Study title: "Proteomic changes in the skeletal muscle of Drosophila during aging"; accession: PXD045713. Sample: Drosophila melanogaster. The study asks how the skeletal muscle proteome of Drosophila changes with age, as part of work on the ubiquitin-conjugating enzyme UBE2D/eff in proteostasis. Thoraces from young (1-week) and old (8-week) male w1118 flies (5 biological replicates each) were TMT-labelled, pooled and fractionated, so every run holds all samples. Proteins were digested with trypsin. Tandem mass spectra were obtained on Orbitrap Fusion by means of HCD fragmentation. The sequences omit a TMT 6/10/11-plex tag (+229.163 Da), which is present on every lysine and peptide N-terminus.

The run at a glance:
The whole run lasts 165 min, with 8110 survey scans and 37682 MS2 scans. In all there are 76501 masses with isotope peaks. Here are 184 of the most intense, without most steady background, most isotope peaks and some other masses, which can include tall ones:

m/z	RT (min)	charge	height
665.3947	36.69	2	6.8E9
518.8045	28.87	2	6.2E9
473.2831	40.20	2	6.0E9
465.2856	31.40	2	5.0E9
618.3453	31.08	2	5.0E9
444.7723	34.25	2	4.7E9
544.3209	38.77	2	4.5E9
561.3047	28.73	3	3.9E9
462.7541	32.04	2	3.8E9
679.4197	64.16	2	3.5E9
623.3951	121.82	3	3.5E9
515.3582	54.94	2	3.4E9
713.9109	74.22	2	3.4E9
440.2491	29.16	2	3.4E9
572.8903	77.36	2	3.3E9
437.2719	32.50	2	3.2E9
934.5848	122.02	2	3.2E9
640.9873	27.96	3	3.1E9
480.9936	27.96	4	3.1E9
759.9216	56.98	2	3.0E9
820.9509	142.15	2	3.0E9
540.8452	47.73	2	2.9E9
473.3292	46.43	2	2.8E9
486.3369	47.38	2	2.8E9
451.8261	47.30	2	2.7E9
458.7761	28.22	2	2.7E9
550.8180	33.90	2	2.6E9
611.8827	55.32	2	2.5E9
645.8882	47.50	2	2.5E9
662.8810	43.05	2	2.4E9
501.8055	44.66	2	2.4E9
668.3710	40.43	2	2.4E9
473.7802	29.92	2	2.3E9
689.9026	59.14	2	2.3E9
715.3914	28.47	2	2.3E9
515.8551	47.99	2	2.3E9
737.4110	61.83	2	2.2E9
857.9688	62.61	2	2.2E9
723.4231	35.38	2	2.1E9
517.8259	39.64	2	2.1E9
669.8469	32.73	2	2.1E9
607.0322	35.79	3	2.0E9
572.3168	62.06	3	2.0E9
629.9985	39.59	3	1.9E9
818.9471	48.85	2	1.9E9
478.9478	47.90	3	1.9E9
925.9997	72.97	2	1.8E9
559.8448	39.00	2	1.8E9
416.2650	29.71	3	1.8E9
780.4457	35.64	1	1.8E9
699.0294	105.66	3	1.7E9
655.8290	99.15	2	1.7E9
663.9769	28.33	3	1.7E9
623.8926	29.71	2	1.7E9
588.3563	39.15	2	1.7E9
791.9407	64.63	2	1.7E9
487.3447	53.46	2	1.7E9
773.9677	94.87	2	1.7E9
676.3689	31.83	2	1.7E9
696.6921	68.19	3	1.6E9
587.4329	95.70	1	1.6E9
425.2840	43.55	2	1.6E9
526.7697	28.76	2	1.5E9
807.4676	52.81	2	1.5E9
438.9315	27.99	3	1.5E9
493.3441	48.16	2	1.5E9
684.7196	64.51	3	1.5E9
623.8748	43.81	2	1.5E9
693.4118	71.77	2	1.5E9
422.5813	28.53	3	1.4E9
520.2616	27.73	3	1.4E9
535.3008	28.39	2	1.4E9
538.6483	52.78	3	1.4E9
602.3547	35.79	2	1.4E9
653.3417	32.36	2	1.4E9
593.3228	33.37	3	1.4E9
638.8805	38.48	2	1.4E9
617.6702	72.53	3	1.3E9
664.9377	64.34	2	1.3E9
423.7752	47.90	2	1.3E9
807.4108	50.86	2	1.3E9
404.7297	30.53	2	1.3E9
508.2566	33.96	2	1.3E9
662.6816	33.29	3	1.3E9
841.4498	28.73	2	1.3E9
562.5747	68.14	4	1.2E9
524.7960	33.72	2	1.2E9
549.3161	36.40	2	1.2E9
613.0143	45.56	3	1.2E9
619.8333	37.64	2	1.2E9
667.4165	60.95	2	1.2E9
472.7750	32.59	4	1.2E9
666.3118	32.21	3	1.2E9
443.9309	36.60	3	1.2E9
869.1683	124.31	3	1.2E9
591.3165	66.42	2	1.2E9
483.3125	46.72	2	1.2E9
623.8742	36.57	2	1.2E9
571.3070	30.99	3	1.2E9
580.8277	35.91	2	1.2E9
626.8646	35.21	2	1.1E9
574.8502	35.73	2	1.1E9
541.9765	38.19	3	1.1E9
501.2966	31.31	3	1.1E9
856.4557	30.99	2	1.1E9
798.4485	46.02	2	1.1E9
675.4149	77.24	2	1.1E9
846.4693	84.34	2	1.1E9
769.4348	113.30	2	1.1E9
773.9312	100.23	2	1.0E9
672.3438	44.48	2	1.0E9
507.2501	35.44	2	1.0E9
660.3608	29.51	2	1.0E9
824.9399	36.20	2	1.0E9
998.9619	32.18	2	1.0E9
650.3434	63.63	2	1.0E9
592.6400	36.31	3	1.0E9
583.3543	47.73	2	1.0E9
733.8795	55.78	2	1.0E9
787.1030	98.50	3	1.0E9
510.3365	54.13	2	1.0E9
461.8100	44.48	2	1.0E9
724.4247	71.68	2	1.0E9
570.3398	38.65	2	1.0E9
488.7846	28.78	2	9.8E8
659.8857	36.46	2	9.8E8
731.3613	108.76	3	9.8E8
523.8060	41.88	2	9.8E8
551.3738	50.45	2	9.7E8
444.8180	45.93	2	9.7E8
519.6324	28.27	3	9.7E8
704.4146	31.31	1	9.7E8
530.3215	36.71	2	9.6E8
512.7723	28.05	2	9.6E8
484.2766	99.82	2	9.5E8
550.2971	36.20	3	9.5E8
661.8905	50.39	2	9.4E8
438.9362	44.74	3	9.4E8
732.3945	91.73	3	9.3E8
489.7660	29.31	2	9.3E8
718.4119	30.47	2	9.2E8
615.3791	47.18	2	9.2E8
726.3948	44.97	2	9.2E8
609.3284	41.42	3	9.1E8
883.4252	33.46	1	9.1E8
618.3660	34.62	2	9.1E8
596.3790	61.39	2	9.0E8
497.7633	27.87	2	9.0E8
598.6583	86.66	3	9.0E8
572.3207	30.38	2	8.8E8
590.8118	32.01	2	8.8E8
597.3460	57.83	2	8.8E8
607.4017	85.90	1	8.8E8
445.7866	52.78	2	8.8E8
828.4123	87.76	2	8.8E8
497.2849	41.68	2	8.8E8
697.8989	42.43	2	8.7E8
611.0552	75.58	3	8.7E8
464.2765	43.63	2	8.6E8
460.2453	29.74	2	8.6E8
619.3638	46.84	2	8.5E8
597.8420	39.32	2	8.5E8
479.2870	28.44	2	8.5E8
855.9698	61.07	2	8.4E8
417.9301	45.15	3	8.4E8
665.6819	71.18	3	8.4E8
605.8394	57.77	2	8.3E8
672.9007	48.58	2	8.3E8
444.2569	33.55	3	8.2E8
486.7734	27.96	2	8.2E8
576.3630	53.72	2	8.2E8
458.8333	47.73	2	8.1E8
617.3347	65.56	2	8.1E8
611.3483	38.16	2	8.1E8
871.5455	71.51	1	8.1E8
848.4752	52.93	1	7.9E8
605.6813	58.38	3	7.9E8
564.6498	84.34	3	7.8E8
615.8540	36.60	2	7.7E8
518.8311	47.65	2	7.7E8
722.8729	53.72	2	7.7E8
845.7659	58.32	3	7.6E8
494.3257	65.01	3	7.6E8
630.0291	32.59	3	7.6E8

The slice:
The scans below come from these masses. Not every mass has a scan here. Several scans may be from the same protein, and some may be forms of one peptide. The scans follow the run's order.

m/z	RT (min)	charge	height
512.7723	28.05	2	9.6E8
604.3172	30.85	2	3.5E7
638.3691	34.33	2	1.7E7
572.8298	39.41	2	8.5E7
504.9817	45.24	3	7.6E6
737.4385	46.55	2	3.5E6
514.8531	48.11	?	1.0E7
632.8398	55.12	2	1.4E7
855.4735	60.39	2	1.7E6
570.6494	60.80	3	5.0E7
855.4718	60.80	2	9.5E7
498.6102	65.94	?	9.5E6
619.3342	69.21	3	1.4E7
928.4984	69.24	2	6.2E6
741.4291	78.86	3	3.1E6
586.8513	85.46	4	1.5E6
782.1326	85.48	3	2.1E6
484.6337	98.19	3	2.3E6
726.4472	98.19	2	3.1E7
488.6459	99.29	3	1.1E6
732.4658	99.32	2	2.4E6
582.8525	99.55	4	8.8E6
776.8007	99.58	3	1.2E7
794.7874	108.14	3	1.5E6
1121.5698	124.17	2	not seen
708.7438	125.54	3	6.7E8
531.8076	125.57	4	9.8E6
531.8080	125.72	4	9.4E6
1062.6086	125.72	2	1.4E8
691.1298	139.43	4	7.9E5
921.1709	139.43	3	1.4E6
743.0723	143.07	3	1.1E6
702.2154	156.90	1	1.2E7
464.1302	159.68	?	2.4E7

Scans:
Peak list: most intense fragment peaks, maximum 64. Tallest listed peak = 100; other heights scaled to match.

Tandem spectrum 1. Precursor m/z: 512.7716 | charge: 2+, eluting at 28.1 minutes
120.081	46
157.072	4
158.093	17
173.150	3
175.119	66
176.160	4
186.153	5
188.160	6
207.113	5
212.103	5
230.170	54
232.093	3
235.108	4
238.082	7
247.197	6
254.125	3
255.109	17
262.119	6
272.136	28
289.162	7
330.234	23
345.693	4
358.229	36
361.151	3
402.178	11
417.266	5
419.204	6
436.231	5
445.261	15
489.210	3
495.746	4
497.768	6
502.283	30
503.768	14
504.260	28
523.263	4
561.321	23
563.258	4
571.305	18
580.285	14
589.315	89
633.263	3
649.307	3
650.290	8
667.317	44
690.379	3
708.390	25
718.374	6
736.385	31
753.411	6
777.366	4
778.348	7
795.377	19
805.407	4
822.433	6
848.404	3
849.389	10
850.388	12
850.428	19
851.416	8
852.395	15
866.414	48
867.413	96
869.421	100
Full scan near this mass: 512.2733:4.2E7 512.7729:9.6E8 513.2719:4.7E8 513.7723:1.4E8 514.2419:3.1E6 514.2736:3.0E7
Top candidate: QSGSFNR 0.99
Peak labels:
- Imm-F, 120.081
- y1-NH3, 158.093
- y1, 175.119
- int SF-CO, 207.113
- cleaved tag, 230.170
- int SGS, 232.093
- int SF, 235.108
- int FN, 262.119
- y2-NH3, 272.136
- y2, 289.162
- a1, 330.234
- b1, 358.229
- a2, 417.266
- y3-NH3, 419.204
- y3, 436.231
- b2, 445.261
- b3, 502.283
- parent-H2O++, 503.768
- parent-NH3++, 504.260
- y4, 523.263
- a4, 561.321
- y5-NH3, 563.258
- b4-H2O, 571.305
- y5, 580.285
- b4, 589.315
- y6-H2O, 649.307
- y6-NH3, 650.290
- y6, 667.317
- a5, 708.390
- b5-H2O, 718.374
- b5, 736.385
- a6, 822.433
- b6, 850.428

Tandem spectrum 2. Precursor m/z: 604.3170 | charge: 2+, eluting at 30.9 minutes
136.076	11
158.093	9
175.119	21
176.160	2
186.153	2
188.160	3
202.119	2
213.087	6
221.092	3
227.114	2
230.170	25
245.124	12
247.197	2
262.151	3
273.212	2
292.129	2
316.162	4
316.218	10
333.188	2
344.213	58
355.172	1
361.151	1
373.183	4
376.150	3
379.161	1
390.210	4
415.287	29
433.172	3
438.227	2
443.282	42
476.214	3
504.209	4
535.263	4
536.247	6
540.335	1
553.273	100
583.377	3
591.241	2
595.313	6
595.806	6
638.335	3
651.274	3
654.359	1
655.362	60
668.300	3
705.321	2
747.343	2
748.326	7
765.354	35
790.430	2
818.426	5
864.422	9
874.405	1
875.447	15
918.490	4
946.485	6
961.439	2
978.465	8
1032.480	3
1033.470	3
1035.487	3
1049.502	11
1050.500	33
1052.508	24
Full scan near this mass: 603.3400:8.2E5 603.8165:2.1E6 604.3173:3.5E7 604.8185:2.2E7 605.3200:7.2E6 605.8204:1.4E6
Top candidate: NVPDYGASR 0.99
Peak labels:
- Imm-Y, 136.076
- y1-NH3, 158.093
- y1, 175.119
- int PD, 213.087
- int YG, 221.092
- cleaved tag, 230.170
- y2-NH3, 245.124
- y2, 262.151
- int YGA, 292.129
- y3-NH3, 316.162
- a1, 316.218
- y3, 333.188
- b1, 344.213
- y4-NH3, 373.183
- int PDY, 376.150
- int YGAS, 379.161
- y4, 390.210
- a2, 415.287
- int PDYG, 433.172
- b2, 443.282
- int PDYGA, 504.209
- y5-H2O, 535.263
- y5-NH3, 536.247
- b3, 540.335
- y5, 553.273
- int PDYGAS, 591.241
- parent-H2O++, 595.313
- parent-NH3++, 595.806
- b4-NH3, 638.335
- y6-NH3, 651.274
- b4, 655.362
- y6, 668.300
- y7-H2O, 747.343
- y7-NH3, 748.326
- y7, 765.354
- a5, 790.430
- b5, 818.426
- y8, 864.422
- b6, 875.447
- a7, 918.490
- b7, 946.485

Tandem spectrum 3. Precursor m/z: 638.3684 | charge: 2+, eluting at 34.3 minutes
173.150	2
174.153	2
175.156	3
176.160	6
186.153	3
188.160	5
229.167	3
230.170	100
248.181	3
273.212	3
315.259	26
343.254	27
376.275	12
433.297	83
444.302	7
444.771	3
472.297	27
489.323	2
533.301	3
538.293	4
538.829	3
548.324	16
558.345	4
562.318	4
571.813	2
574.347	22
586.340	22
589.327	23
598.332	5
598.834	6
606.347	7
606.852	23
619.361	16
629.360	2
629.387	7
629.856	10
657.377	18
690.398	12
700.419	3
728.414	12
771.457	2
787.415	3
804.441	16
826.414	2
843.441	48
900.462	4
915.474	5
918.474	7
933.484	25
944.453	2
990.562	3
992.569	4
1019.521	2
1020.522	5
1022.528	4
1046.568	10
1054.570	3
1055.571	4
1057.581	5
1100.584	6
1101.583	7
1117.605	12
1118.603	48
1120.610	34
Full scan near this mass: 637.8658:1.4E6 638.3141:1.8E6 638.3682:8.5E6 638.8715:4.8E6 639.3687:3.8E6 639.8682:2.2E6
Top candidate: IENAADGK 0.75; alternatively LENAADGK 0.20
The I/L forms fit the peaks equally well.
Peak labels, taking the likeliest candidate:
- cleaved tag, 230.170
- a1, 315.259
- b1, 343.254
- y1, 376.275
- y2, 433.297
- a2, 444.302
- b2, 472.297
- y3, 548.324
- a3, 558.345
- b3, 586.340
- y4, 619.361
- parent-H2O++, 629.360
- parent-NH3++, 629.856
- b4, 657.377
- y5, 690.398
- a5, 700.419
- b5, 728.414
- y6-NH3, 787.415
- y6, 804.441
- b6-NH3, 826.414
- b6, 843.441
- b7, 900.462
- y7-H2O, 915.474
- y7, 933.484

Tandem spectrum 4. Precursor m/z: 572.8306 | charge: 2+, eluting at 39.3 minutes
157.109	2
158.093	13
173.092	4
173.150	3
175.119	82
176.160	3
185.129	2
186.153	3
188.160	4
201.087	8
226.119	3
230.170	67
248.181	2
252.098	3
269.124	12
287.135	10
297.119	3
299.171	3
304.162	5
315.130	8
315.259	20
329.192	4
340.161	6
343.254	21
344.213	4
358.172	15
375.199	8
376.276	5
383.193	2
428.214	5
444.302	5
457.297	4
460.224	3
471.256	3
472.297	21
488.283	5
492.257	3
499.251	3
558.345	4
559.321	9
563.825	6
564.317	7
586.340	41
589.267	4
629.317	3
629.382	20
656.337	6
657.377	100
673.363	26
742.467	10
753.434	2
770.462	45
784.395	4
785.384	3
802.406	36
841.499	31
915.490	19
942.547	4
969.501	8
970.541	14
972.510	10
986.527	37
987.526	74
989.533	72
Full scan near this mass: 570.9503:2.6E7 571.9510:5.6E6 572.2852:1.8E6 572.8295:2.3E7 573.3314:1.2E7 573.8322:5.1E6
Top candidate: IENAIAER 0.99
Peak labels:
- y1-H2O, 157.109
- y1-NH3, 158.093
- int AE-CO, 173.092
- y1, 175.119
- int AI, 185.129
- int AE, 201.087
- cleaved tag, 230.170
- y2-NH3, 287.135
- int ENA-H2O, 297.119
- int NAI, 299.171
- y2, 304.162
- int ENA, 315.130
- a1, 315.259
- b1, 343.254
- y3-NH3, 358.172
- y3, 375.199
- int ENAI, 428.214
- a2, 444.302
- y4-NH3, 471.256
- b2, 472.297
- y4, 488.283
- a3, 558.345
- y5, 559.321
- parent-H2O++, 563.825
- parent-NH3++, 564.317
- b3, 586.340
- a4, 629.382
- y6-NH3, 656.337
- b4, 657.377
- y6, 673.363
- a5, 742.467
- b5-NH3, 753.434
- b5, 770.462
- y7-H2O, 784.395
- y7-NH3, 785.384
- y7, 802.406
- b6, 841.499
- a7, 942.547
- b7, 970.541

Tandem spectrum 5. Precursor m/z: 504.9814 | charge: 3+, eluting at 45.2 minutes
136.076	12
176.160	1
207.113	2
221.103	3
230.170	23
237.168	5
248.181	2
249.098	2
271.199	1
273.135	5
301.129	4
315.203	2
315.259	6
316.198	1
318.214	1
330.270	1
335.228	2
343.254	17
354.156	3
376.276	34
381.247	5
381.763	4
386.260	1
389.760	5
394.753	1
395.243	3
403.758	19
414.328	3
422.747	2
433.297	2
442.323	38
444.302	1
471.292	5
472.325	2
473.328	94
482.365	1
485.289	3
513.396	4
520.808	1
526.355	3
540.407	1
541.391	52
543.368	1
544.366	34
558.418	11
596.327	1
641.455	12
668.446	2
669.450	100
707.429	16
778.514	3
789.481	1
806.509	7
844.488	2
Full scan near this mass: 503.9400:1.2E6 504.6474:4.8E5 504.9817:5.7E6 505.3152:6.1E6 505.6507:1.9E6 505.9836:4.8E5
Top candidate: IVVQHYAPK 0.99
Peak labels:
- Imm-Y, 136.076
- cleaved tag, 230.170
- y2++, 237.168
- int HY-CO, 273.135
- int HY, 301.129
- a1, 315.259
- b1, 343.254
- y1, 376.276
- b5-H2O++, 394.753
- b5-NH3++, 395.243
- b5++, 403.758
- a2, 414.328
- y5++, 422.747
- b2, 442.323
- y2, 473.328
- b6++, 485.289
- a3, 513.396
- b7++, 520.808
- y3-H2O, 526.355
- b3, 541.391
- y3, 544.366
- a4, 641.455
- b4, 669.450
- y4, 707.429
- a5, 778.514
- b5-NH3, 789.481
- b5, 806.509
- y5, 844.488

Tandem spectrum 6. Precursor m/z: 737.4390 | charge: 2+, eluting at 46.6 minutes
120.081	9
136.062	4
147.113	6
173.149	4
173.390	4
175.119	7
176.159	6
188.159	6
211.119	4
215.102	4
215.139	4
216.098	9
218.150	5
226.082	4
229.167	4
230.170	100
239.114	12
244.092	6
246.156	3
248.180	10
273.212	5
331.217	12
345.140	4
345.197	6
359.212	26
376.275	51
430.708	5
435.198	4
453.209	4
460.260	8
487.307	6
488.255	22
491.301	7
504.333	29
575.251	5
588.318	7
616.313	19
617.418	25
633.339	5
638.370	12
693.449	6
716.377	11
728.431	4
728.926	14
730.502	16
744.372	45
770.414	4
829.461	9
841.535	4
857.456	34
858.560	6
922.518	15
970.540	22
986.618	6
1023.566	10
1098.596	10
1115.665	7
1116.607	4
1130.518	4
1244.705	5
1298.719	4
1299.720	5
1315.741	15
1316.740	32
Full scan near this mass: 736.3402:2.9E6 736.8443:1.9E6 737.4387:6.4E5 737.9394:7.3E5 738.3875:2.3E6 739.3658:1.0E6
Top candidate: EEQQLLQK 0.99
Peak labels:
- cleaved tag, 230.170
- a1, 331.217
- b1, 359.212
- y1, 376.275
- a2, 460.260
- y2-NH3, 487.307
- b2, 488.255
- y2, 504.333
- a3, 588.318
- b3, 616.313
- y3, 617.418
- a4, 716.377
- parent-H2O++, 728.431
- parent-NH3++, 728.926
- y4, 730.502
- b4, 744.372
- a5, 829.461
- y5-NH3, 841.535
- b5, 857.456
- y5, 858.560
- b6, 970.540
- y6, 986.618
- b7, 1098.596
- y7, 1115.665

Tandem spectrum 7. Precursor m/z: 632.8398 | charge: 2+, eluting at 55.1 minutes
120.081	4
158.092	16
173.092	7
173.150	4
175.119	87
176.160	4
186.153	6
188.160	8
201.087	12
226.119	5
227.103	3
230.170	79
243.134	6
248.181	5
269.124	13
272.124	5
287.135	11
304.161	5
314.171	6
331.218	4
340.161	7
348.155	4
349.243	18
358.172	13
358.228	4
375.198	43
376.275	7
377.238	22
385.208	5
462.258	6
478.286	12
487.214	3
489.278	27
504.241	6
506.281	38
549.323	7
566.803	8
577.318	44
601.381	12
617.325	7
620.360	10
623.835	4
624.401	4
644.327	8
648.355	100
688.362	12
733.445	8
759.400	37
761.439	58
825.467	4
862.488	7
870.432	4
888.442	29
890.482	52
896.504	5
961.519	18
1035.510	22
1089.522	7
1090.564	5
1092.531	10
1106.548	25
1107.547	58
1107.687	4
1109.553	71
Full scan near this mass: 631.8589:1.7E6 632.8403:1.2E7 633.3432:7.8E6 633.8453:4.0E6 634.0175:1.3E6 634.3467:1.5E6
Top candidate: FEAALEAER 0.99
Peak labels:
- Imm-F, 120.081
- y1-NH3, 158.092
- int EA-CO, 173.092
- y1, 175.119
- int EA, 201.087
- cleaved tag, 230.170
- int LE, 243.134
- int EAA, 272.124
- y2-NH3, 287.135
- y2, 304.161
- int ALE, 314.171
- a1, 349.243
- y3-NH3, 358.172
- y3, 375.198
- b1, 377.238
- int EAAL, 385.208
- a2, 478.286
- y4-NH3, 487.214
- y4, 504.241
- b2, 506.281
- a3, 549.323
- b3, 577.318
- y5, 617.325
- a4, 620.360
- parent-H2O++, 623.835
- b4, 648.355
- y6, 688.362
- a5, 733.445
- y7, 759.400
- b5, 761.439
- a6, 862.488
- y8-H2O, 870.432
- y8, 888.442
- b6, 890.482
- b7, 961.519
- b8, 1090.564

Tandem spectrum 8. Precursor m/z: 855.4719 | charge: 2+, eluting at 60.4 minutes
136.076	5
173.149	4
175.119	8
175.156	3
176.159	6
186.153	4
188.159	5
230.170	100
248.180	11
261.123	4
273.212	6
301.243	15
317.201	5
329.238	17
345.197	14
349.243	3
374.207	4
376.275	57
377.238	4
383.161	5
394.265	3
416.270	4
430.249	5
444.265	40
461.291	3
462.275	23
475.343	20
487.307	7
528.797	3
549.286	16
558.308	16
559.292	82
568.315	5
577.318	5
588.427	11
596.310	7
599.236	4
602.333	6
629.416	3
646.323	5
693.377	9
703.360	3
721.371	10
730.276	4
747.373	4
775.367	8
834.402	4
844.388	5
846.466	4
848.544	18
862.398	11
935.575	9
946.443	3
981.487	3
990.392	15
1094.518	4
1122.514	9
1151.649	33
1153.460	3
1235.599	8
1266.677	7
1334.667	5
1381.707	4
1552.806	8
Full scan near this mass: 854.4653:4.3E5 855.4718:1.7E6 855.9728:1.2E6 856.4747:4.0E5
Top candidate: VDDSESPYLVK 0.99
Peak labels:
- Imm-Y, 136.076
- cleaved tag, 230.170
- int PY, 261.123
- a1, 301.243
- b1, 329.238
- int PYL, 374.207
- y1, 376.275
- a2, 416.270
- b2, 444.265
- y2, 475.343
- b3, 559.292
- y3, 588.427
- b4, 646.323
- a5, 747.373
- b5, 775.367
- a6, 834.402
- b6-H2O, 844.388
- parent-H2O++, 846.466
- y5, 848.544
- b6, 862.398
- y6, 935.575
- a8, 1094.518
- b8, 1122.514
- y8, 1151.649
- b9, 1235.599
- y9, 1266.677
- b10, 1334.667
- y10, 1381.707

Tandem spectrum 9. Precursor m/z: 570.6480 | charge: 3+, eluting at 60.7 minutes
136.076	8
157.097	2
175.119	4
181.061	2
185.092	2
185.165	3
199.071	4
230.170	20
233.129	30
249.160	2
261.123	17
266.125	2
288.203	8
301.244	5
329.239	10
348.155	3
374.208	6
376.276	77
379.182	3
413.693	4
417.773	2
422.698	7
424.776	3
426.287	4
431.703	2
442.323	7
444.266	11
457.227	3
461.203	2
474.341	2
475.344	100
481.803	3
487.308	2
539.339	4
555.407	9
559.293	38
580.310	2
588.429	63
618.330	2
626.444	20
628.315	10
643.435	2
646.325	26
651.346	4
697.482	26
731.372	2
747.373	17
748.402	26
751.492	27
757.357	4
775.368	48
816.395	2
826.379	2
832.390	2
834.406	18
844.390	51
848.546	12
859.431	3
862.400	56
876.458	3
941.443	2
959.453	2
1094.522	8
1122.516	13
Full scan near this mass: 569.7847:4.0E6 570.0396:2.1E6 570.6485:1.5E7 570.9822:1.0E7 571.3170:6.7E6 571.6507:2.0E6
The same neutral mass as scan 8, at another charge and at about the same time. Shared peaks include that scan's b4, b5, b6, b8, y1, y2, y3 and y5.
Top candidate: VDDSESPYLVK 0.99
Peak labels:
- Imm-Y, 136.076
- int SP-CO, 157.097
- int SP, 185.092
- cleaved tag, 230.170
- int PY-CO, 233.129
- int PY, 261.123
- a1, 301.244
- b1, 329.239
- int SPY, 348.155
- int PYL, 374.208
- y1, 376.276
- y5++, 424.776
- b2, 444.266
- y2, 475.344
- b3, 559.293
- y3, 588.429
- a4, 618.330
- b4-H2O, 628.315
- b4, 646.325
- a5, 747.373
- y4, 751.492
- b5-H2O, 757.357
- b5, 775.368
- a6, 834.406
- b6-H2O, 844.390
- y5, 848.546
- b6, 862.400
- b7-H2O, 941.443
- b7, 959.453
- a8, 1094.522
- b8, 1122.516

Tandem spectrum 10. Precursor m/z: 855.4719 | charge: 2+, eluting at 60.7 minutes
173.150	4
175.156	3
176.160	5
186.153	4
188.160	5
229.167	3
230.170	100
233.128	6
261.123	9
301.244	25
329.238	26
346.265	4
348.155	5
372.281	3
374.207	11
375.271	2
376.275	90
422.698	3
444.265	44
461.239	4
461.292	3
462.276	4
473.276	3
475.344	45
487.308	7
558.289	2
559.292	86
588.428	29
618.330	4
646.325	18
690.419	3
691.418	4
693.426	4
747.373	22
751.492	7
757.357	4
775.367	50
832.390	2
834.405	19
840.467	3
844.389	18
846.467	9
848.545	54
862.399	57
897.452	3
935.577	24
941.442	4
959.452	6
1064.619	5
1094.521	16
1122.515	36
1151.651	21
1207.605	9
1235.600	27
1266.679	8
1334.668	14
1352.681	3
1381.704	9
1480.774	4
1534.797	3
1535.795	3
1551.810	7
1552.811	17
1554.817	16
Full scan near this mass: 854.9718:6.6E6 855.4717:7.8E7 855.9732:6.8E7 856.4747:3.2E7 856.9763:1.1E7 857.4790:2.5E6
Same precursor as scan 8 and at about the same time. Shared peaks include scan 8's y1, y2, y3, y5, y6, y8, y9 and y10.
Top candidate: VDDSESPYLVK 0.99
Peak labels:
- cleaved tag, 230.170
- int PY-CO, 233.128
- int PY, 261.123
- a1, 301.244
- b1, 329.238
- int SPY, 348.155
- int PYL, 374.207
- y1, 376.275
- b2, 444.265
- int SPYL, 461.239
- int PYLV, 473.276
- y2, 475.344
- b3, 559.292
- y3, 588.428
- a4, 618.330
- b4, 646.325
- a5, 747.373
- y4, 751.492
- b5-H2O, 757.357
- b5, 775.367
- a6, 834.405
- b6-H2O, 844.389
- parent-H2O++, 846.467
- y5, 848.545
- b6, 862.399
- y6, 935.577
- b7-H2O, 941.442
- b7, 959.452
- y7, 1064.619
- a8, 1094.521
- b8, 1122.515
- y8, 1151.651
- a9, 1207.605
- b9, 1235.600
- y9, 1266.679
- b10, 1334.668
- y10, 1381.704

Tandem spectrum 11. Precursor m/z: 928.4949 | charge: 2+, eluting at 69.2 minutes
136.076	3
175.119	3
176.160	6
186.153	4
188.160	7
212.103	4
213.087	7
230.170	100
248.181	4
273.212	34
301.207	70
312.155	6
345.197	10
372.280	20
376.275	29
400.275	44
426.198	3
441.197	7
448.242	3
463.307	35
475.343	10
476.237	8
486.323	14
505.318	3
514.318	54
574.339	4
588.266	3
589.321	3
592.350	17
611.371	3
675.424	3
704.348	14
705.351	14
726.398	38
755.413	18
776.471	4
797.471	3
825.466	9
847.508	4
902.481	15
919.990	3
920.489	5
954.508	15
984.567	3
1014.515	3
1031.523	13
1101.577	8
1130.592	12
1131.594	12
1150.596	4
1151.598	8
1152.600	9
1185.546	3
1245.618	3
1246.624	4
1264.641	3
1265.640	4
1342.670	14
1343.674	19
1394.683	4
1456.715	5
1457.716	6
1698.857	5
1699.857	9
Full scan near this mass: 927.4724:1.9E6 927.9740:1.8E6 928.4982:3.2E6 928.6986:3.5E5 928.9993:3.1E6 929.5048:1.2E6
Top candidate: AVNPDVEFYESK 0.99
Peak labels:
- Imm-Y, 136.076
- int NP, 212.103
- int PD, 213.087
- cleaved tag, 230.170
- a1, 273.212
- b1, 301.207
- int PDV, 312.155
- a2, 372.280
- y1, 376.275
- b2, 400.275
- int VNPD, 426.198
- int PDVE, 441.197
- y2, 463.307
- a3, 486.323
- b3, 514.318
- y3-H2O, 574.339
- int PDVEF, 588.266
- y3, 592.350
- b4, 611.371
- b5, 726.398
- y4, 755.413
- a6, 797.471
- b6, 825.466
- y5, 902.481
- parent-NH3++, 919.990
- parent-NH3++ isotope, 920.489
- b7, 954.508
- y6, 1031.523
- b8, 1101.577
- y7, 1130.592
- y7 isotope, 1131.594
- y8, 1245.618
- b9-H2O, 1246.624
- b9, 1264.641
- b9 isotope, 1265.640
- y9, 1342.670
- y9 isotope, 1343.674
- y10, 1456.715
- y10 isotope, 1457.716

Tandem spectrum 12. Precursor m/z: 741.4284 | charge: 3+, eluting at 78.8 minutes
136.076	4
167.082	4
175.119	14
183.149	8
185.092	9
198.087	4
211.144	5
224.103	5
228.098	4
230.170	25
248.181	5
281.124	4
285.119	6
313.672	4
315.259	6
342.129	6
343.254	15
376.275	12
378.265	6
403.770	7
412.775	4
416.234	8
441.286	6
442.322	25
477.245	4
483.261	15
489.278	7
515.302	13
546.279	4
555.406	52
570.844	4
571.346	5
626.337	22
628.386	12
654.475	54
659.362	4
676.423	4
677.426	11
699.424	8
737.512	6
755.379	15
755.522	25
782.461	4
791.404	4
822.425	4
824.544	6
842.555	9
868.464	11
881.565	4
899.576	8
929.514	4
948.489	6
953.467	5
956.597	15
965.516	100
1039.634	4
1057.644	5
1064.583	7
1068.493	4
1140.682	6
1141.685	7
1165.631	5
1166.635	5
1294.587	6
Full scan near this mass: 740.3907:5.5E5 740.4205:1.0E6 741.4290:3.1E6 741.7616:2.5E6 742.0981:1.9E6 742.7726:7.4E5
Top candidate: IVLVTSGGTTVPLEHNTVR 0.99
Peak labels:
- y1, 175.119
- int PL-CO, 183.149
- int PL, 211.144
- cleaved tag, 230.170
- y5++, 313.672
- a1, 315.259
- b1, 343.254
- b2, 442.322
- int PLEH, 477.245
- y8++, 483.261
- y4, 489.278
- b3, 555.406
- y5, 626.337
- b4, 654.475
- b5-H2O, 737.512
- y6, 755.379
- b5, 755.522
- b6-H2O, 824.544
- b6, 842.555
- y7, 868.464
- b7-H2O, 881.565
- b7, 899.576
- y8-NH3, 948.489
- b8, 956.597
- y8, 965.516
- b9-H2O, 1039.634
- b9, 1057.644
- y9, 1064.583
- b10-H2O, 1140.682
- b10-H2O isotope, 1141.685
- y10, 1165.631
- y10 isotope, 1166.635

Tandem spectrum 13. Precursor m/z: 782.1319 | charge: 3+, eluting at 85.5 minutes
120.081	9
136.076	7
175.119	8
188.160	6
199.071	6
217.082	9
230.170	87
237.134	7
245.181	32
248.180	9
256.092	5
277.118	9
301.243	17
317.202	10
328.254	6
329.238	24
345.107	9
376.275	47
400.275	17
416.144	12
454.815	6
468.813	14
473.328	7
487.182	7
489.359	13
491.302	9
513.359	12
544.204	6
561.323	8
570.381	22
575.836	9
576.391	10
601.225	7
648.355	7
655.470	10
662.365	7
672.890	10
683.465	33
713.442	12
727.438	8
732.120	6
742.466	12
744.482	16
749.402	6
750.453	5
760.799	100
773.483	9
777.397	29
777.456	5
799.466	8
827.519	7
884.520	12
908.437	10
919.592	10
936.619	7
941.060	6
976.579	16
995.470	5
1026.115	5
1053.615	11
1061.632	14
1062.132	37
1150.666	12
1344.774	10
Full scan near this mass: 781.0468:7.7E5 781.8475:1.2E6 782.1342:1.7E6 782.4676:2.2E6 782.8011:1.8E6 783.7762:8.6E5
Top candidate: VALGIPRPPPPEM[Oxidation]PASLK 0.99
Peak labels:
- cleaved tag, 230.170
- y2++, 245.181
- a1, 301.243
- b1, 329.238
- y1, 376.275
- b2, 400.275
- b7++, 468.813
- y2, 489.359
- b3, 513.359
- b4, 570.381
- y3, 576.391
- a5, 655.470
- b5, 683.465
- b12++, 727.438
- y5, 744.482
- parent-CH4SO+++, 760.799
- y6-CH4SO, 827.519
- b7-NH3, 919.592
- b7, 936.619
- y8-CH4SO, 1053.615
- y9-CH4SO, 1150.666
- y11-CH4SO, 1344.774

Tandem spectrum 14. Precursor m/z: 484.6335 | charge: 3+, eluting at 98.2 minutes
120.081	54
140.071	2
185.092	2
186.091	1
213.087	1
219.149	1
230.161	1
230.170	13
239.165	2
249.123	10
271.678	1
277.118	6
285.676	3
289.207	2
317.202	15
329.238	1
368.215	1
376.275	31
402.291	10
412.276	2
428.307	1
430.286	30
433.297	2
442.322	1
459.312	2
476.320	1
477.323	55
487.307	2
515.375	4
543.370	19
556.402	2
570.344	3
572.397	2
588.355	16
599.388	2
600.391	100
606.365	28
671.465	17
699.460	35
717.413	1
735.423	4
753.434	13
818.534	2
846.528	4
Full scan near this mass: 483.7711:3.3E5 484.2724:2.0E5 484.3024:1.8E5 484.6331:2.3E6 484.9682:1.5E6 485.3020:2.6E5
Top candidate: SIIGVFETK 0.99
Peak labels:
- Imm-F, 120.081
- y2-H2O++, 230.161
- cleaved tag, 230.170
- y2++, 239.165
- int FE-CO, 249.123
- int FE, 277.118
- a1, 289.207
- b1, 317.202
- y4-H2O++, 368.215
- y1, 376.275
- a2, 402.291
- b2-H2O, 412.276
- b2, 430.286
- y2-H2O, 459.312
- y2, 477.323
- a3, 515.375
- b3, 543.370
- a4, 572.397
- y3-H2O, 588.355
- b4, 600.391
- y3, 606.365
- a5, 671.465
- b5, 699.460
- y4-H2O, 735.423
- y4, 753.434
- a6, 818.534
- b6, 846.528

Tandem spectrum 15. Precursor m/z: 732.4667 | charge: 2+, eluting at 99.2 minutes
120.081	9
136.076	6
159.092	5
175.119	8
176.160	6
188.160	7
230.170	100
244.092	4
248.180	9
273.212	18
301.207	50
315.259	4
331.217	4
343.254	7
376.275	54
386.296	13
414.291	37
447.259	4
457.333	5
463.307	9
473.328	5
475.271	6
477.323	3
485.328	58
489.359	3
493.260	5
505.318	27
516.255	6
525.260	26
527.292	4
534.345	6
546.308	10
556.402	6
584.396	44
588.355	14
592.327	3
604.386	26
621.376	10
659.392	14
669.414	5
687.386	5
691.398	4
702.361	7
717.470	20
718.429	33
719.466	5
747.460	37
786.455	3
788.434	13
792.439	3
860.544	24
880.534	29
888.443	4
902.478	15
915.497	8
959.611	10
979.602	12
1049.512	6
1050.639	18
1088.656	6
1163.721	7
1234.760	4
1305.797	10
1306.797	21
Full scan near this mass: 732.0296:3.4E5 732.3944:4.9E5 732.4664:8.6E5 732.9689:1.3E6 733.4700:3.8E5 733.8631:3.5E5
Top candidate: AIAVYLVEK 0.99
Peak labels:
- Imm-Y, 136.076
- cleaved tag, 230.170
- a1, 273.212
- b1, 301.207
- y1, 376.275
- a2, 386.296
- b2, 414.291
- int IAVY, 447.259
- a3, 457.333
- b3, 485.328
- y2, 505.318
- a4, 556.402
- b4, 584.396
- y3, 604.386
- y4, 717.470
- a5, 719.466
- b5, 747.460
- b6, 860.544
- y5, 880.534
- b7, 959.611
- y6, 979.602
- y7, 1050.639
- b8, 1088.656
- y8, 1163.721

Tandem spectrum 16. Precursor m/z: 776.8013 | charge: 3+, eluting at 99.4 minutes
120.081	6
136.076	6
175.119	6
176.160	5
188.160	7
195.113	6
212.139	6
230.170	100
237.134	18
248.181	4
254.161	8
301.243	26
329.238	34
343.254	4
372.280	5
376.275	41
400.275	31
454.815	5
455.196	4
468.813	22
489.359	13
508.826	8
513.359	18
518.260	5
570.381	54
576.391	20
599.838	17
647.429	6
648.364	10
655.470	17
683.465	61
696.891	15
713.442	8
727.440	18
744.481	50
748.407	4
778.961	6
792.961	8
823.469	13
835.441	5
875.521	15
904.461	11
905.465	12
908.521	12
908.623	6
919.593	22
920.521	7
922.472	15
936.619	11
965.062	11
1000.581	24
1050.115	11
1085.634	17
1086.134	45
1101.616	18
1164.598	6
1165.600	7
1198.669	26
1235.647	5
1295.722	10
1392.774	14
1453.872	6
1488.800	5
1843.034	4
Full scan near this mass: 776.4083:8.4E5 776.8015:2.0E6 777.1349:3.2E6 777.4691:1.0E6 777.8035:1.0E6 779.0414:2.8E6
Against scan 13, this peptide measures about 15.99 Da lighter. The peaks in common include scan 13's b5, b7, b7++, b12++, y1, y2, y3 and y5.
Top candidate: VALGIPRPPPPEMPASLK 0.99
Peak labels:
- int PP, 195.113
- cleaved tag, 230.170
- int PR, 254.161
- a1, 301.243
- b1, 329.238
- a2, 372.280
- y1, 376.275
- b2, 400.275
- int PPEM, 455.196
- b7++, 468.813
- y2, 489.359
- b8-NH3++, 508.826
- b3, 513.359
- int PPPPE, 518.260
- b4, 570.381
- y3, 576.391
- y9++, 599.838
- y4, 647.429
- y10++, 648.364
- a5, 655.470
- b5, 683.465
- y11++, 696.891
- b12++, 727.440
- y5, 744.481
- b13++, 792.961
- y13++, 823.469
- y6, 875.521
- y15++, 908.521
- a7, 908.623
- b7-NH3, 919.593
- b16++, 920.521
- b7, 936.619
- y16++, 965.062
- y17++, 1000.581
- y8, 1101.616
- y9, 1198.669
- y10, 1295.722
- y11, 1392.774
- b12, 1453.872

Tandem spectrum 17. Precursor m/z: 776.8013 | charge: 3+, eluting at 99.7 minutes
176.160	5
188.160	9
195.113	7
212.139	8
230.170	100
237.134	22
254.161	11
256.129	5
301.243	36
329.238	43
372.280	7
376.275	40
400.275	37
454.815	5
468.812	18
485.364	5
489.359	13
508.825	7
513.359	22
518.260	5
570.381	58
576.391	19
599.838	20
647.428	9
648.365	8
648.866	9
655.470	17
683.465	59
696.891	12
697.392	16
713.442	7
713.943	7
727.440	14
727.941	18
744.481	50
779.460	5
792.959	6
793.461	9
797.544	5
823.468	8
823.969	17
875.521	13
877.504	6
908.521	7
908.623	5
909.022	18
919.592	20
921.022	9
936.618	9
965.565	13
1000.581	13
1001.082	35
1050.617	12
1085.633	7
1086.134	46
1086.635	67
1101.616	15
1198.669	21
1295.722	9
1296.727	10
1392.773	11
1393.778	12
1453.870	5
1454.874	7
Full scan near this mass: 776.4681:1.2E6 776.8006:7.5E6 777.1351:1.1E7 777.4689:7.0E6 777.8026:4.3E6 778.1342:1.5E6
The same precursor as scan 16 and at about the same time. The peaks in common include that scan's y9++, y10, y10++, y11, y11++, y13++, y15++ and y17++.
Top candidate: VALGIPRPPPPEMPASLK 0.99
Peak labels:
- int PP, 195.113
- cleaved tag, 230.170
- int PR, 254.161
- int PAS, 256.129
- a1, 301.243
- b1, 329.238
- a2, 372.280
- y1, 376.275
- b2, 400.275
- b7++, 468.812
- a3, 485.364
- y2, 489.359
- b8-NH3++, 508.825
- b3, 513.359
- int PPPPE, 518.260
- b4, 570.381
- y3, 576.391
- y9++, 599.838
- y4, 647.428
- y10++, 648.365
- y10++ isotope, 648.866
- a5, 655.470
- b5, 683.465
- y11++, 696.891
- y11++ isotope, 697.392
- b12++, 727.440
- b12++ isotope, 727.941
- y5, 744.481
- b13++, 792.959
- b13++ isotope, 793.461
- y13++, 823.468
- y6, 875.521
- y15++, 908.521
- a7, 908.623
- b7-NH3, 919.592
- b7, 936.618
- y17++, 1000.581
- y8, 1101.616
- y9, 1198.669
- y10, 1295.722
- y10 isotope, 1296.727
- y11, 1392.773
- y11 isotope, 1393.778
- b12, 1453.870
- b12 isotope, 1454.874

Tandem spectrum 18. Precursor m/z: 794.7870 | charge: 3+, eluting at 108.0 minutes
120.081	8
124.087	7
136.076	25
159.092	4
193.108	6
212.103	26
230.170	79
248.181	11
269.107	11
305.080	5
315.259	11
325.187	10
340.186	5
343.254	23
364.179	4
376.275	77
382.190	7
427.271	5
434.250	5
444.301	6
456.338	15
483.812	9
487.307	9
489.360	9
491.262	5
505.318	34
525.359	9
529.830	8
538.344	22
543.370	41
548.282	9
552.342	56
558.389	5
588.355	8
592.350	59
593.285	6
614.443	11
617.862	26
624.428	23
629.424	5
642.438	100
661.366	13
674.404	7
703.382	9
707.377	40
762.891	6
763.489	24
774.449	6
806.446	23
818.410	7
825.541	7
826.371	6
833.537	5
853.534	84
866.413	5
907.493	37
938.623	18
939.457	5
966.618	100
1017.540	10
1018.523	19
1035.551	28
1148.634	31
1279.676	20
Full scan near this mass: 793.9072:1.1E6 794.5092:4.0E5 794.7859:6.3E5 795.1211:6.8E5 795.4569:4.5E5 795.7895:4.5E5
Top candidate: ILSVPNLHMIQTVDSEK 0.99
Peak labels:
- int PN, 212.103
- cleaved tag, 230.170
- int HM, 269.107
- a1, 315.259
- int PNL, 325.187
- b1, 343.254
- y1, 376.275
- int LHM, 382.190
- b2, 456.338
- y2-H2O, 487.307
- y2, 505.318
- b3-H2O, 525.359
- b3, 543.370
- b8++, 552.342
- y3, 592.350
- int PNLHM, 593.285
- a4, 614.443
- b9++, 617.862
- b4-H2O, 624.428
- b4, 642.438
- b10++, 674.404
- y4, 707.377
- y5, 806.446
- a6, 825.541
- b6, 853.534
- y6, 907.493
- a7, 938.623
- b7, 966.618
- y7-H2O, 1017.540
- y7-NH3, 1018.523
- y7, 1035.551
- y8, 1148.634
- y9, 1279.676

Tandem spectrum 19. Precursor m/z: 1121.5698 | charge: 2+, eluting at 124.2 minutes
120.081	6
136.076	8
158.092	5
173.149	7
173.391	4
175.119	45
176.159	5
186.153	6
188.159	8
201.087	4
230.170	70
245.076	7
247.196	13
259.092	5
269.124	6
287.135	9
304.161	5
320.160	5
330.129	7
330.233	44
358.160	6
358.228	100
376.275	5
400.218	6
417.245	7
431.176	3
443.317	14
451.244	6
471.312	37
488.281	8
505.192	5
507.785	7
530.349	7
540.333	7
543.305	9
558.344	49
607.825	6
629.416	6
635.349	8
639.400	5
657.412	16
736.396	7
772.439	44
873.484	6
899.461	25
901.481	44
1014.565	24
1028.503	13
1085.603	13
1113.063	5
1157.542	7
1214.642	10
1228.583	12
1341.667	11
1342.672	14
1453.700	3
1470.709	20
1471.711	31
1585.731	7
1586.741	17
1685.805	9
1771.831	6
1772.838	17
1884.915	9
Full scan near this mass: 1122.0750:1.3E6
Top candidate: QLSVDELAEEYTFALER 0.90
Peak labels:
- Imm-F, 120.081
- Imm-Y, 136.076
- y1-NH3, 158.092
- y1, 175.119
- int AE, 201.087
- cleaved tag, 230.170
- int DE, 245.076
- int EE, 259.092
- y2-NH3, 287.135
- y2, 304.161
- int TFA, 320.160
- int AEE, 330.129
- a1, 330.233
- int DEL, 358.160
- b1, 358.228
- y3-NH3, 400.218
- y3, 417.245
- int SVDE, 431.176
- a2, 443.317
- b2, 471.312
- y4, 488.281
- a3, 530.349
- b3-H2O, 540.333
- b3, 558.344
- a4, 629.416
- y5, 635.349
- b4-H2O, 639.400
- b4, 657.412
- y6, 736.396
- b5, 772.439
- a6, 873.484
- y7, 899.461
- b6, 901.481
- b7, 1014.565
- y8, 1028.503
- b8, 1085.603
- parent-NH3++, 1113.063
- y9, 1157.542
- b9, 1214.642
- y10, 1228.583
- y11, 1341.667
- y11 isotope, 1342.672
- y12, 1470.709
- y12 isotope, 1471.711
- y13, 1585.731
- y15, 1771.831
- y16, 1884.915

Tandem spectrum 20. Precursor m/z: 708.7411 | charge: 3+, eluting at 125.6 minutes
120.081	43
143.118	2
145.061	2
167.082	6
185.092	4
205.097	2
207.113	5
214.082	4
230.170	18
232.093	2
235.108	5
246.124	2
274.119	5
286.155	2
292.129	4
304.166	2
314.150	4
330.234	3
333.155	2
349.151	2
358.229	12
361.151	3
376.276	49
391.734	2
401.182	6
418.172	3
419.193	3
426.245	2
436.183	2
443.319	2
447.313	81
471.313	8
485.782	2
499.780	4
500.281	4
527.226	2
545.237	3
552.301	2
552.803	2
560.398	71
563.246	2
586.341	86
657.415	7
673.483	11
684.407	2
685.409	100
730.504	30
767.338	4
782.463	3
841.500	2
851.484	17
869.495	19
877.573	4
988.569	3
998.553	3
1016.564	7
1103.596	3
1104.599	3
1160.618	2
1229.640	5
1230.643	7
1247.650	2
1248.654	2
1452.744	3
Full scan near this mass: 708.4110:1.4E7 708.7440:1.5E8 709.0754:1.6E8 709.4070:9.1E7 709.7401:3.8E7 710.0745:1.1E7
Top candidate: QIDVPSFSGSFGILAK 0.99
Peak labels:
- Imm-F, 120.081
- int SG, 145.061
- int PS-H2O, 167.082
- int PS, 185.092
- int FG, 205.097
- int SF-CO, 207.113
- int SGS-H2O, 214.082
- cleaved tag, 230.170
- int SGS, 232.093
- int SF, 235.108
- int FSG-H2O, 274.119
- int FSG, 292.129
- a1, 330.234
- int GSFG, 349.151
- b1, 358.229
- y1, 376.276
- int PSFS, 419.193
- a2, 443.319
- y2, 447.313
- b2, 471.313
- y3, 560.398
- int PSFSGS, 563.246
- b3, 586.341
- a4, 657.415
- y4, 673.483
- b4, 685.409
- y5, 730.504
- b5, 782.463
- a6, 841.500
- b6-H2O, 851.484
- b6, 869.495
- y6, 877.573
- a7, 988.569
- b7-H2O, 998.553
- b7, 1016.564
- b8, 1103.596
- b8 isotope, 1104.599
- b9, 1160.618
- b10-H2O, 1229.640
- b10-H2O isotope, 1230.643
- b10, 1247.650
- b10 isotope, 1248.654

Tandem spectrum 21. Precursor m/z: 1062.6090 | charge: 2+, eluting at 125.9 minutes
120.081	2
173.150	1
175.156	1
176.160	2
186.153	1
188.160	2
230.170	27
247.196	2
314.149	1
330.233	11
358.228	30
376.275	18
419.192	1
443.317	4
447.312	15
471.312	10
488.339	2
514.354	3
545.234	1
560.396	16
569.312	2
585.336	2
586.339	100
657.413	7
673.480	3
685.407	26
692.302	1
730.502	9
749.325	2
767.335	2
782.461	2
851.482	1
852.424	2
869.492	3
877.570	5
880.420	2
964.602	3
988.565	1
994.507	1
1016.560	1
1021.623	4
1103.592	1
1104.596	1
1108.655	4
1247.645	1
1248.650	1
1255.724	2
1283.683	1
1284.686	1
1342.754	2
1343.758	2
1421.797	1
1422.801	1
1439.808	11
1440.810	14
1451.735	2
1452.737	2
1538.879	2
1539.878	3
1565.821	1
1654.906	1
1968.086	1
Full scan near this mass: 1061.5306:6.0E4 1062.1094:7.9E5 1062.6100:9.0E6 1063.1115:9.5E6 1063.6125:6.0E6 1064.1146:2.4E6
Same neutral mass as scan 20, at another charge and at about the same time. The peaks in common include scan 20's b8, b10, y1, y2, y3, y4, y5 and y6.
Top candidate: QIDVPSFSGSFGILAK 0.99
Peak labels:
- Imm-F, 120.081
- cleaved tag, 230.170
- a1, 330.233
- b1, 358.228
- y1, 376.275
- int PSFS, 419.192
- a2, 443.317
- y2, 447.312
- b2, 471.312
- y3, 560.396
- b3-NH3, 569.312
- b3, 586.339
- a4, 657.413
- y4, 673.480
- b4, 685.407
- y5, 730.502
- b5, 782.461
- b6-H2O, 851.482
- b6, 869.492
- y6, 877.570
- y7, 964.602
- a7, 988.565
- b7, 1016.560
- y8, 1021.623
- b8, 1103.592
- b8 isotope, 1104.596
- y9, 1108.655
- b10, 1247.645
- b10 isotope, 1248.650
- y10, 1255.724
- y11, 1342.754
- y11 isotope, 1343.758
- y12-H2O, 1421.797
- y12-H2O isotope, 1422.801
- y12, 1439.808
- y12 isotope, 1440.810
- b12, 1451.735
- b12 isotope, 1452.737
- y13, 1538.879
- y13 isotope, 1539.878

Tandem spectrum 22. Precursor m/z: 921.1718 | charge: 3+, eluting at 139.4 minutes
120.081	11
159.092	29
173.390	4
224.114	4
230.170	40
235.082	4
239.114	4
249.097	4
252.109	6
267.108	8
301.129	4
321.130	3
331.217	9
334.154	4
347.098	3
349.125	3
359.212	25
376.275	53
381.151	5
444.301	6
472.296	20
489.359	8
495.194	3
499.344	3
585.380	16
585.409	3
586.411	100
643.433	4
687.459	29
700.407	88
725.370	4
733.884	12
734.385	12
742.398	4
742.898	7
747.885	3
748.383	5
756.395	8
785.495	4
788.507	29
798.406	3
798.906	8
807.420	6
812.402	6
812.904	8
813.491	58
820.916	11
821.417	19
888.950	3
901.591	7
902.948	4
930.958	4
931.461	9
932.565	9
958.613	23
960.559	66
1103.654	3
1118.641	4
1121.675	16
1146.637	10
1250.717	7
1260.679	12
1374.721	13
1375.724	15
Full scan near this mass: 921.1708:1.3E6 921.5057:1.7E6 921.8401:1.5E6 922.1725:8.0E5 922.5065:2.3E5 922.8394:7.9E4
Top candidate: ELLDLFWNNHEYGLTTPIK 0.99
Peak labels:
- Imm-F, 120.081
- Imm-W, 159.092
- int NH-CO, 224.114
- cleaved tag, 230.170
- int HE-CO, 239.114
- int HE-H2O, 249.097
- int NH, 252.109
- int HE, 267.108
- int WN, 301.129
- a1, 331.217
- int FW, 334.154
- b1, 359.212
- y1, 376.275
- int NHE, 381.151
- a2, 444.301
- b2, 472.296
- y2, 489.359
- int NNHE, 495.194
- b3, 585.380
- y3, 586.411
- y4, 687.459
- b4, 700.407
- y11-NH3++, 742.898
- b10-NH3++, 747.885
- b10-NH3++ isotope, 748.383
- b10++, 756.395
- a5, 785.495
- y5, 788.507
- b11-NH3++, 812.402
- b11-NH3++ isotope, 812.904
- b5, 813.491
- b11++, 820.916
- b11++ isotope, 821.417
- y6, 901.591
- b13++, 930.958
- b13++ isotope, 931.461
- a6, 932.565
- y7, 958.613
- b6, 960.559
- a7, 1118.641
- y8, 1121.675
- b7, 1146.637
- y9, 1250.717
- b8, 1260.679
- b9, 1374.721
- b9 isotope, 1375.724

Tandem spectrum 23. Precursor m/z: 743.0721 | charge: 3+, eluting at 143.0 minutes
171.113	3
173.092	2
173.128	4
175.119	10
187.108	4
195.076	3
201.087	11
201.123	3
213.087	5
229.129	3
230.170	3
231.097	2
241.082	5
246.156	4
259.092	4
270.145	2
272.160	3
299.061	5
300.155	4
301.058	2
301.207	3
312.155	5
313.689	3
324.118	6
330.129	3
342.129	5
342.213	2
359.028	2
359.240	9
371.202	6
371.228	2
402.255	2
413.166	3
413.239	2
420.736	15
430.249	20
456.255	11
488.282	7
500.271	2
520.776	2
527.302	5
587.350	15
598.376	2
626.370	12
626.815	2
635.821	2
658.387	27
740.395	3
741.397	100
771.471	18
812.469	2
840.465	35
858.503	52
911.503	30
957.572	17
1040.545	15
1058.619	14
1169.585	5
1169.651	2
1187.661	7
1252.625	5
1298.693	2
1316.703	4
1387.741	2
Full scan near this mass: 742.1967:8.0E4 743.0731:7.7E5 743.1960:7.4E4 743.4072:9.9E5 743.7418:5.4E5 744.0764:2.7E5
Top candidate: AEPVDVAEETVSLAVELAR 0.99
Peak labels:
- int VA, 171.113
- int AE-CO, 173.092
- int TV-CO, 173.128
- y1, 175.119
- int VS, 187.108
- int AE, 201.087
- int TV, 201.123
- int ET-H2O, 213.087
- y2-NH3, 229.129
- cleaved tag, 230.170
- int ET, 231.097
- int EE-H2O, 241.082
- y2, 246.156
- int EE, 259.092
- int SLA, 272.160
- int VAE, 300.155
- b1, 301.207
- int PVD, 312.155
- int AEE, 330.129
- y3-NH3, 342.213
- y3, 359.240
- int VSLA, 371.228
- a2, 402.255
- int LAVE, 413.239
- b2, 430.249
- y4, 488.282
- b3, 527.302
- y5, 587.350
- a4, 598.376
- b4, 626.370
- y6, 658.387
- b5, 741.397
- y7, 771.471
- a6, 812.469
- b6, 840.465
- y8, 858.503
- b7, 911.503
- y9, 957.572
- b8, 1040.545
- y10, 1058.619
- b9, 1169.585
- y11-H2O, 1169.651
- y11, 1187.661
- b10-H2O, 1252.625
- y12-H2O, 1298.693
- y12, 1316.703
- y13, 1387.741

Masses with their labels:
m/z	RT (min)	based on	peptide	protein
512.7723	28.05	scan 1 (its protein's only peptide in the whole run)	QSGSFNR	Zasp66 (rests on one peptide)
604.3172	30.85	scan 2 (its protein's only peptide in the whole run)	NVPDYGASR	Spase22-23 (rests on one peptide)
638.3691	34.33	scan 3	IENAADGK (I or L uncertain)	Nlp
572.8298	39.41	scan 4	IENAIAER	eIF3a
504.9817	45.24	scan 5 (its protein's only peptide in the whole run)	IVVQHYAPK	Nhe2 (rests on one peptide)
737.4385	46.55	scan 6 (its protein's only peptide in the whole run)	EEQQLLQK	Tmf (rests on one peptide)
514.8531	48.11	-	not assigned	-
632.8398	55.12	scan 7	FEAALEAER	eIF3a
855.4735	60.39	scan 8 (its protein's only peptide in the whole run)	VDDSESPYLVK	GH02222p (Q8MSK6) (rests on one peptide)
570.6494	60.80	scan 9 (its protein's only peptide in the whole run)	VDDSESPYLVK	GH02222p (Q8MSK6) (rests on one peptide)
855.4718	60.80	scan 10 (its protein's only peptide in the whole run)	VDDSESPYLVK	GH02222p (Q8MSK6) (rests on one peptide)
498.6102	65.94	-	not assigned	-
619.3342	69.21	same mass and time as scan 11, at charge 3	AVNPDVEFYESK	Nlp
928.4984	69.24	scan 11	AVNPDVEFYESK	Nlp
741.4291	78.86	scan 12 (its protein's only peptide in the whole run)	IVLVTSGGTTVPLEHNTVR	Ppcs (rests on one peptide)
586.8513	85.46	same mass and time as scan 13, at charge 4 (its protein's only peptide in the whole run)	VALGIPRPPPPEM[Oxidation]PASLK	Mpcp2 (rests on one peptide)
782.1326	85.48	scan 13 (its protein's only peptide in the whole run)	VALGIPRPPPPEM[Oxidation]PASLK	Mpcp2 (rests on one peptide)
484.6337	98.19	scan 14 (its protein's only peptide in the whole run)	SIIGVFETK	AT29938p (Q8T8U3) (rests on one peptide)
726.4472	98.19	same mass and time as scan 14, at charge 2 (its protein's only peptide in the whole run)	SIIGVFETK	AT29938p (Q8T8U3) (rests on one peptide)
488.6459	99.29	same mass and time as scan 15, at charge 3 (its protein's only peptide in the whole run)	AIAVYLVEK	GstD7 (or a close relative) (rests on one peptide)
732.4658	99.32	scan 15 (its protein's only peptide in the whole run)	AIAVYLVEK	GstD7 (or a close relative) (rests on one peptide)
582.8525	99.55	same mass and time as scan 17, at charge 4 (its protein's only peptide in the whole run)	VALGIPRPPPPEMPASLK	Mpcp2 (rests on one peptide)
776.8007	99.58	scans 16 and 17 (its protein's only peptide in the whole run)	VALGIPRPPPPEMPASLK	Mpcp2 (rests on one peptide)
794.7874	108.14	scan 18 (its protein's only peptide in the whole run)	ILSVPNLHMIQTVDSEK	Pyridoxal phosphate homeostasis protein (Q9VA97) (rests on one peptide)
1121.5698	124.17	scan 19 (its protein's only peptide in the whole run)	QLSVDELAEEYTFALER	MIP04942p (C1C3G9) (rests on one peptide)
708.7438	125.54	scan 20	QIDVPSFSGSFGILAK	ATPsyndelta
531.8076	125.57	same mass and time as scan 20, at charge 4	QIDVPSFSGSFGILAK	ATPsyndelta
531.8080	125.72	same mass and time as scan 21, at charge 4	QIDVPSFSGSFGILAK	ATPsyndelta
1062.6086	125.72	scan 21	QIDVPSFSGSFGILAK	ATPsyndelta
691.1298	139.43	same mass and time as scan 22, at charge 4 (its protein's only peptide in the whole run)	ELLDLFWNNHEYGLTTPIK	MsrA (rests on one peptide)
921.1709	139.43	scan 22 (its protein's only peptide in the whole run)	ELLDLFWNNHEYGLTTPIK	MsrA (rests on one peptide)
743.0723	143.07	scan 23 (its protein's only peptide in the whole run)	AEPVDVAEETVSLAVELAR	Ada (rests on one peptide)
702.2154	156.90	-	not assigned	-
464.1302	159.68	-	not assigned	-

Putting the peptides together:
- Scans 3 and 11: 2 peptides of Nucleoplasmin-like protein (Nlp, Q27415). These scans cover residues 74-85 and 137-144 of its 152 residues.
- Scans 4 and 7: 2 peptides of Eukaryotic translation initiation factor 3 subunit A (eIF3a, Q9VN25). These scans cover residues 736-743 and 782-790 of its 1140 residues.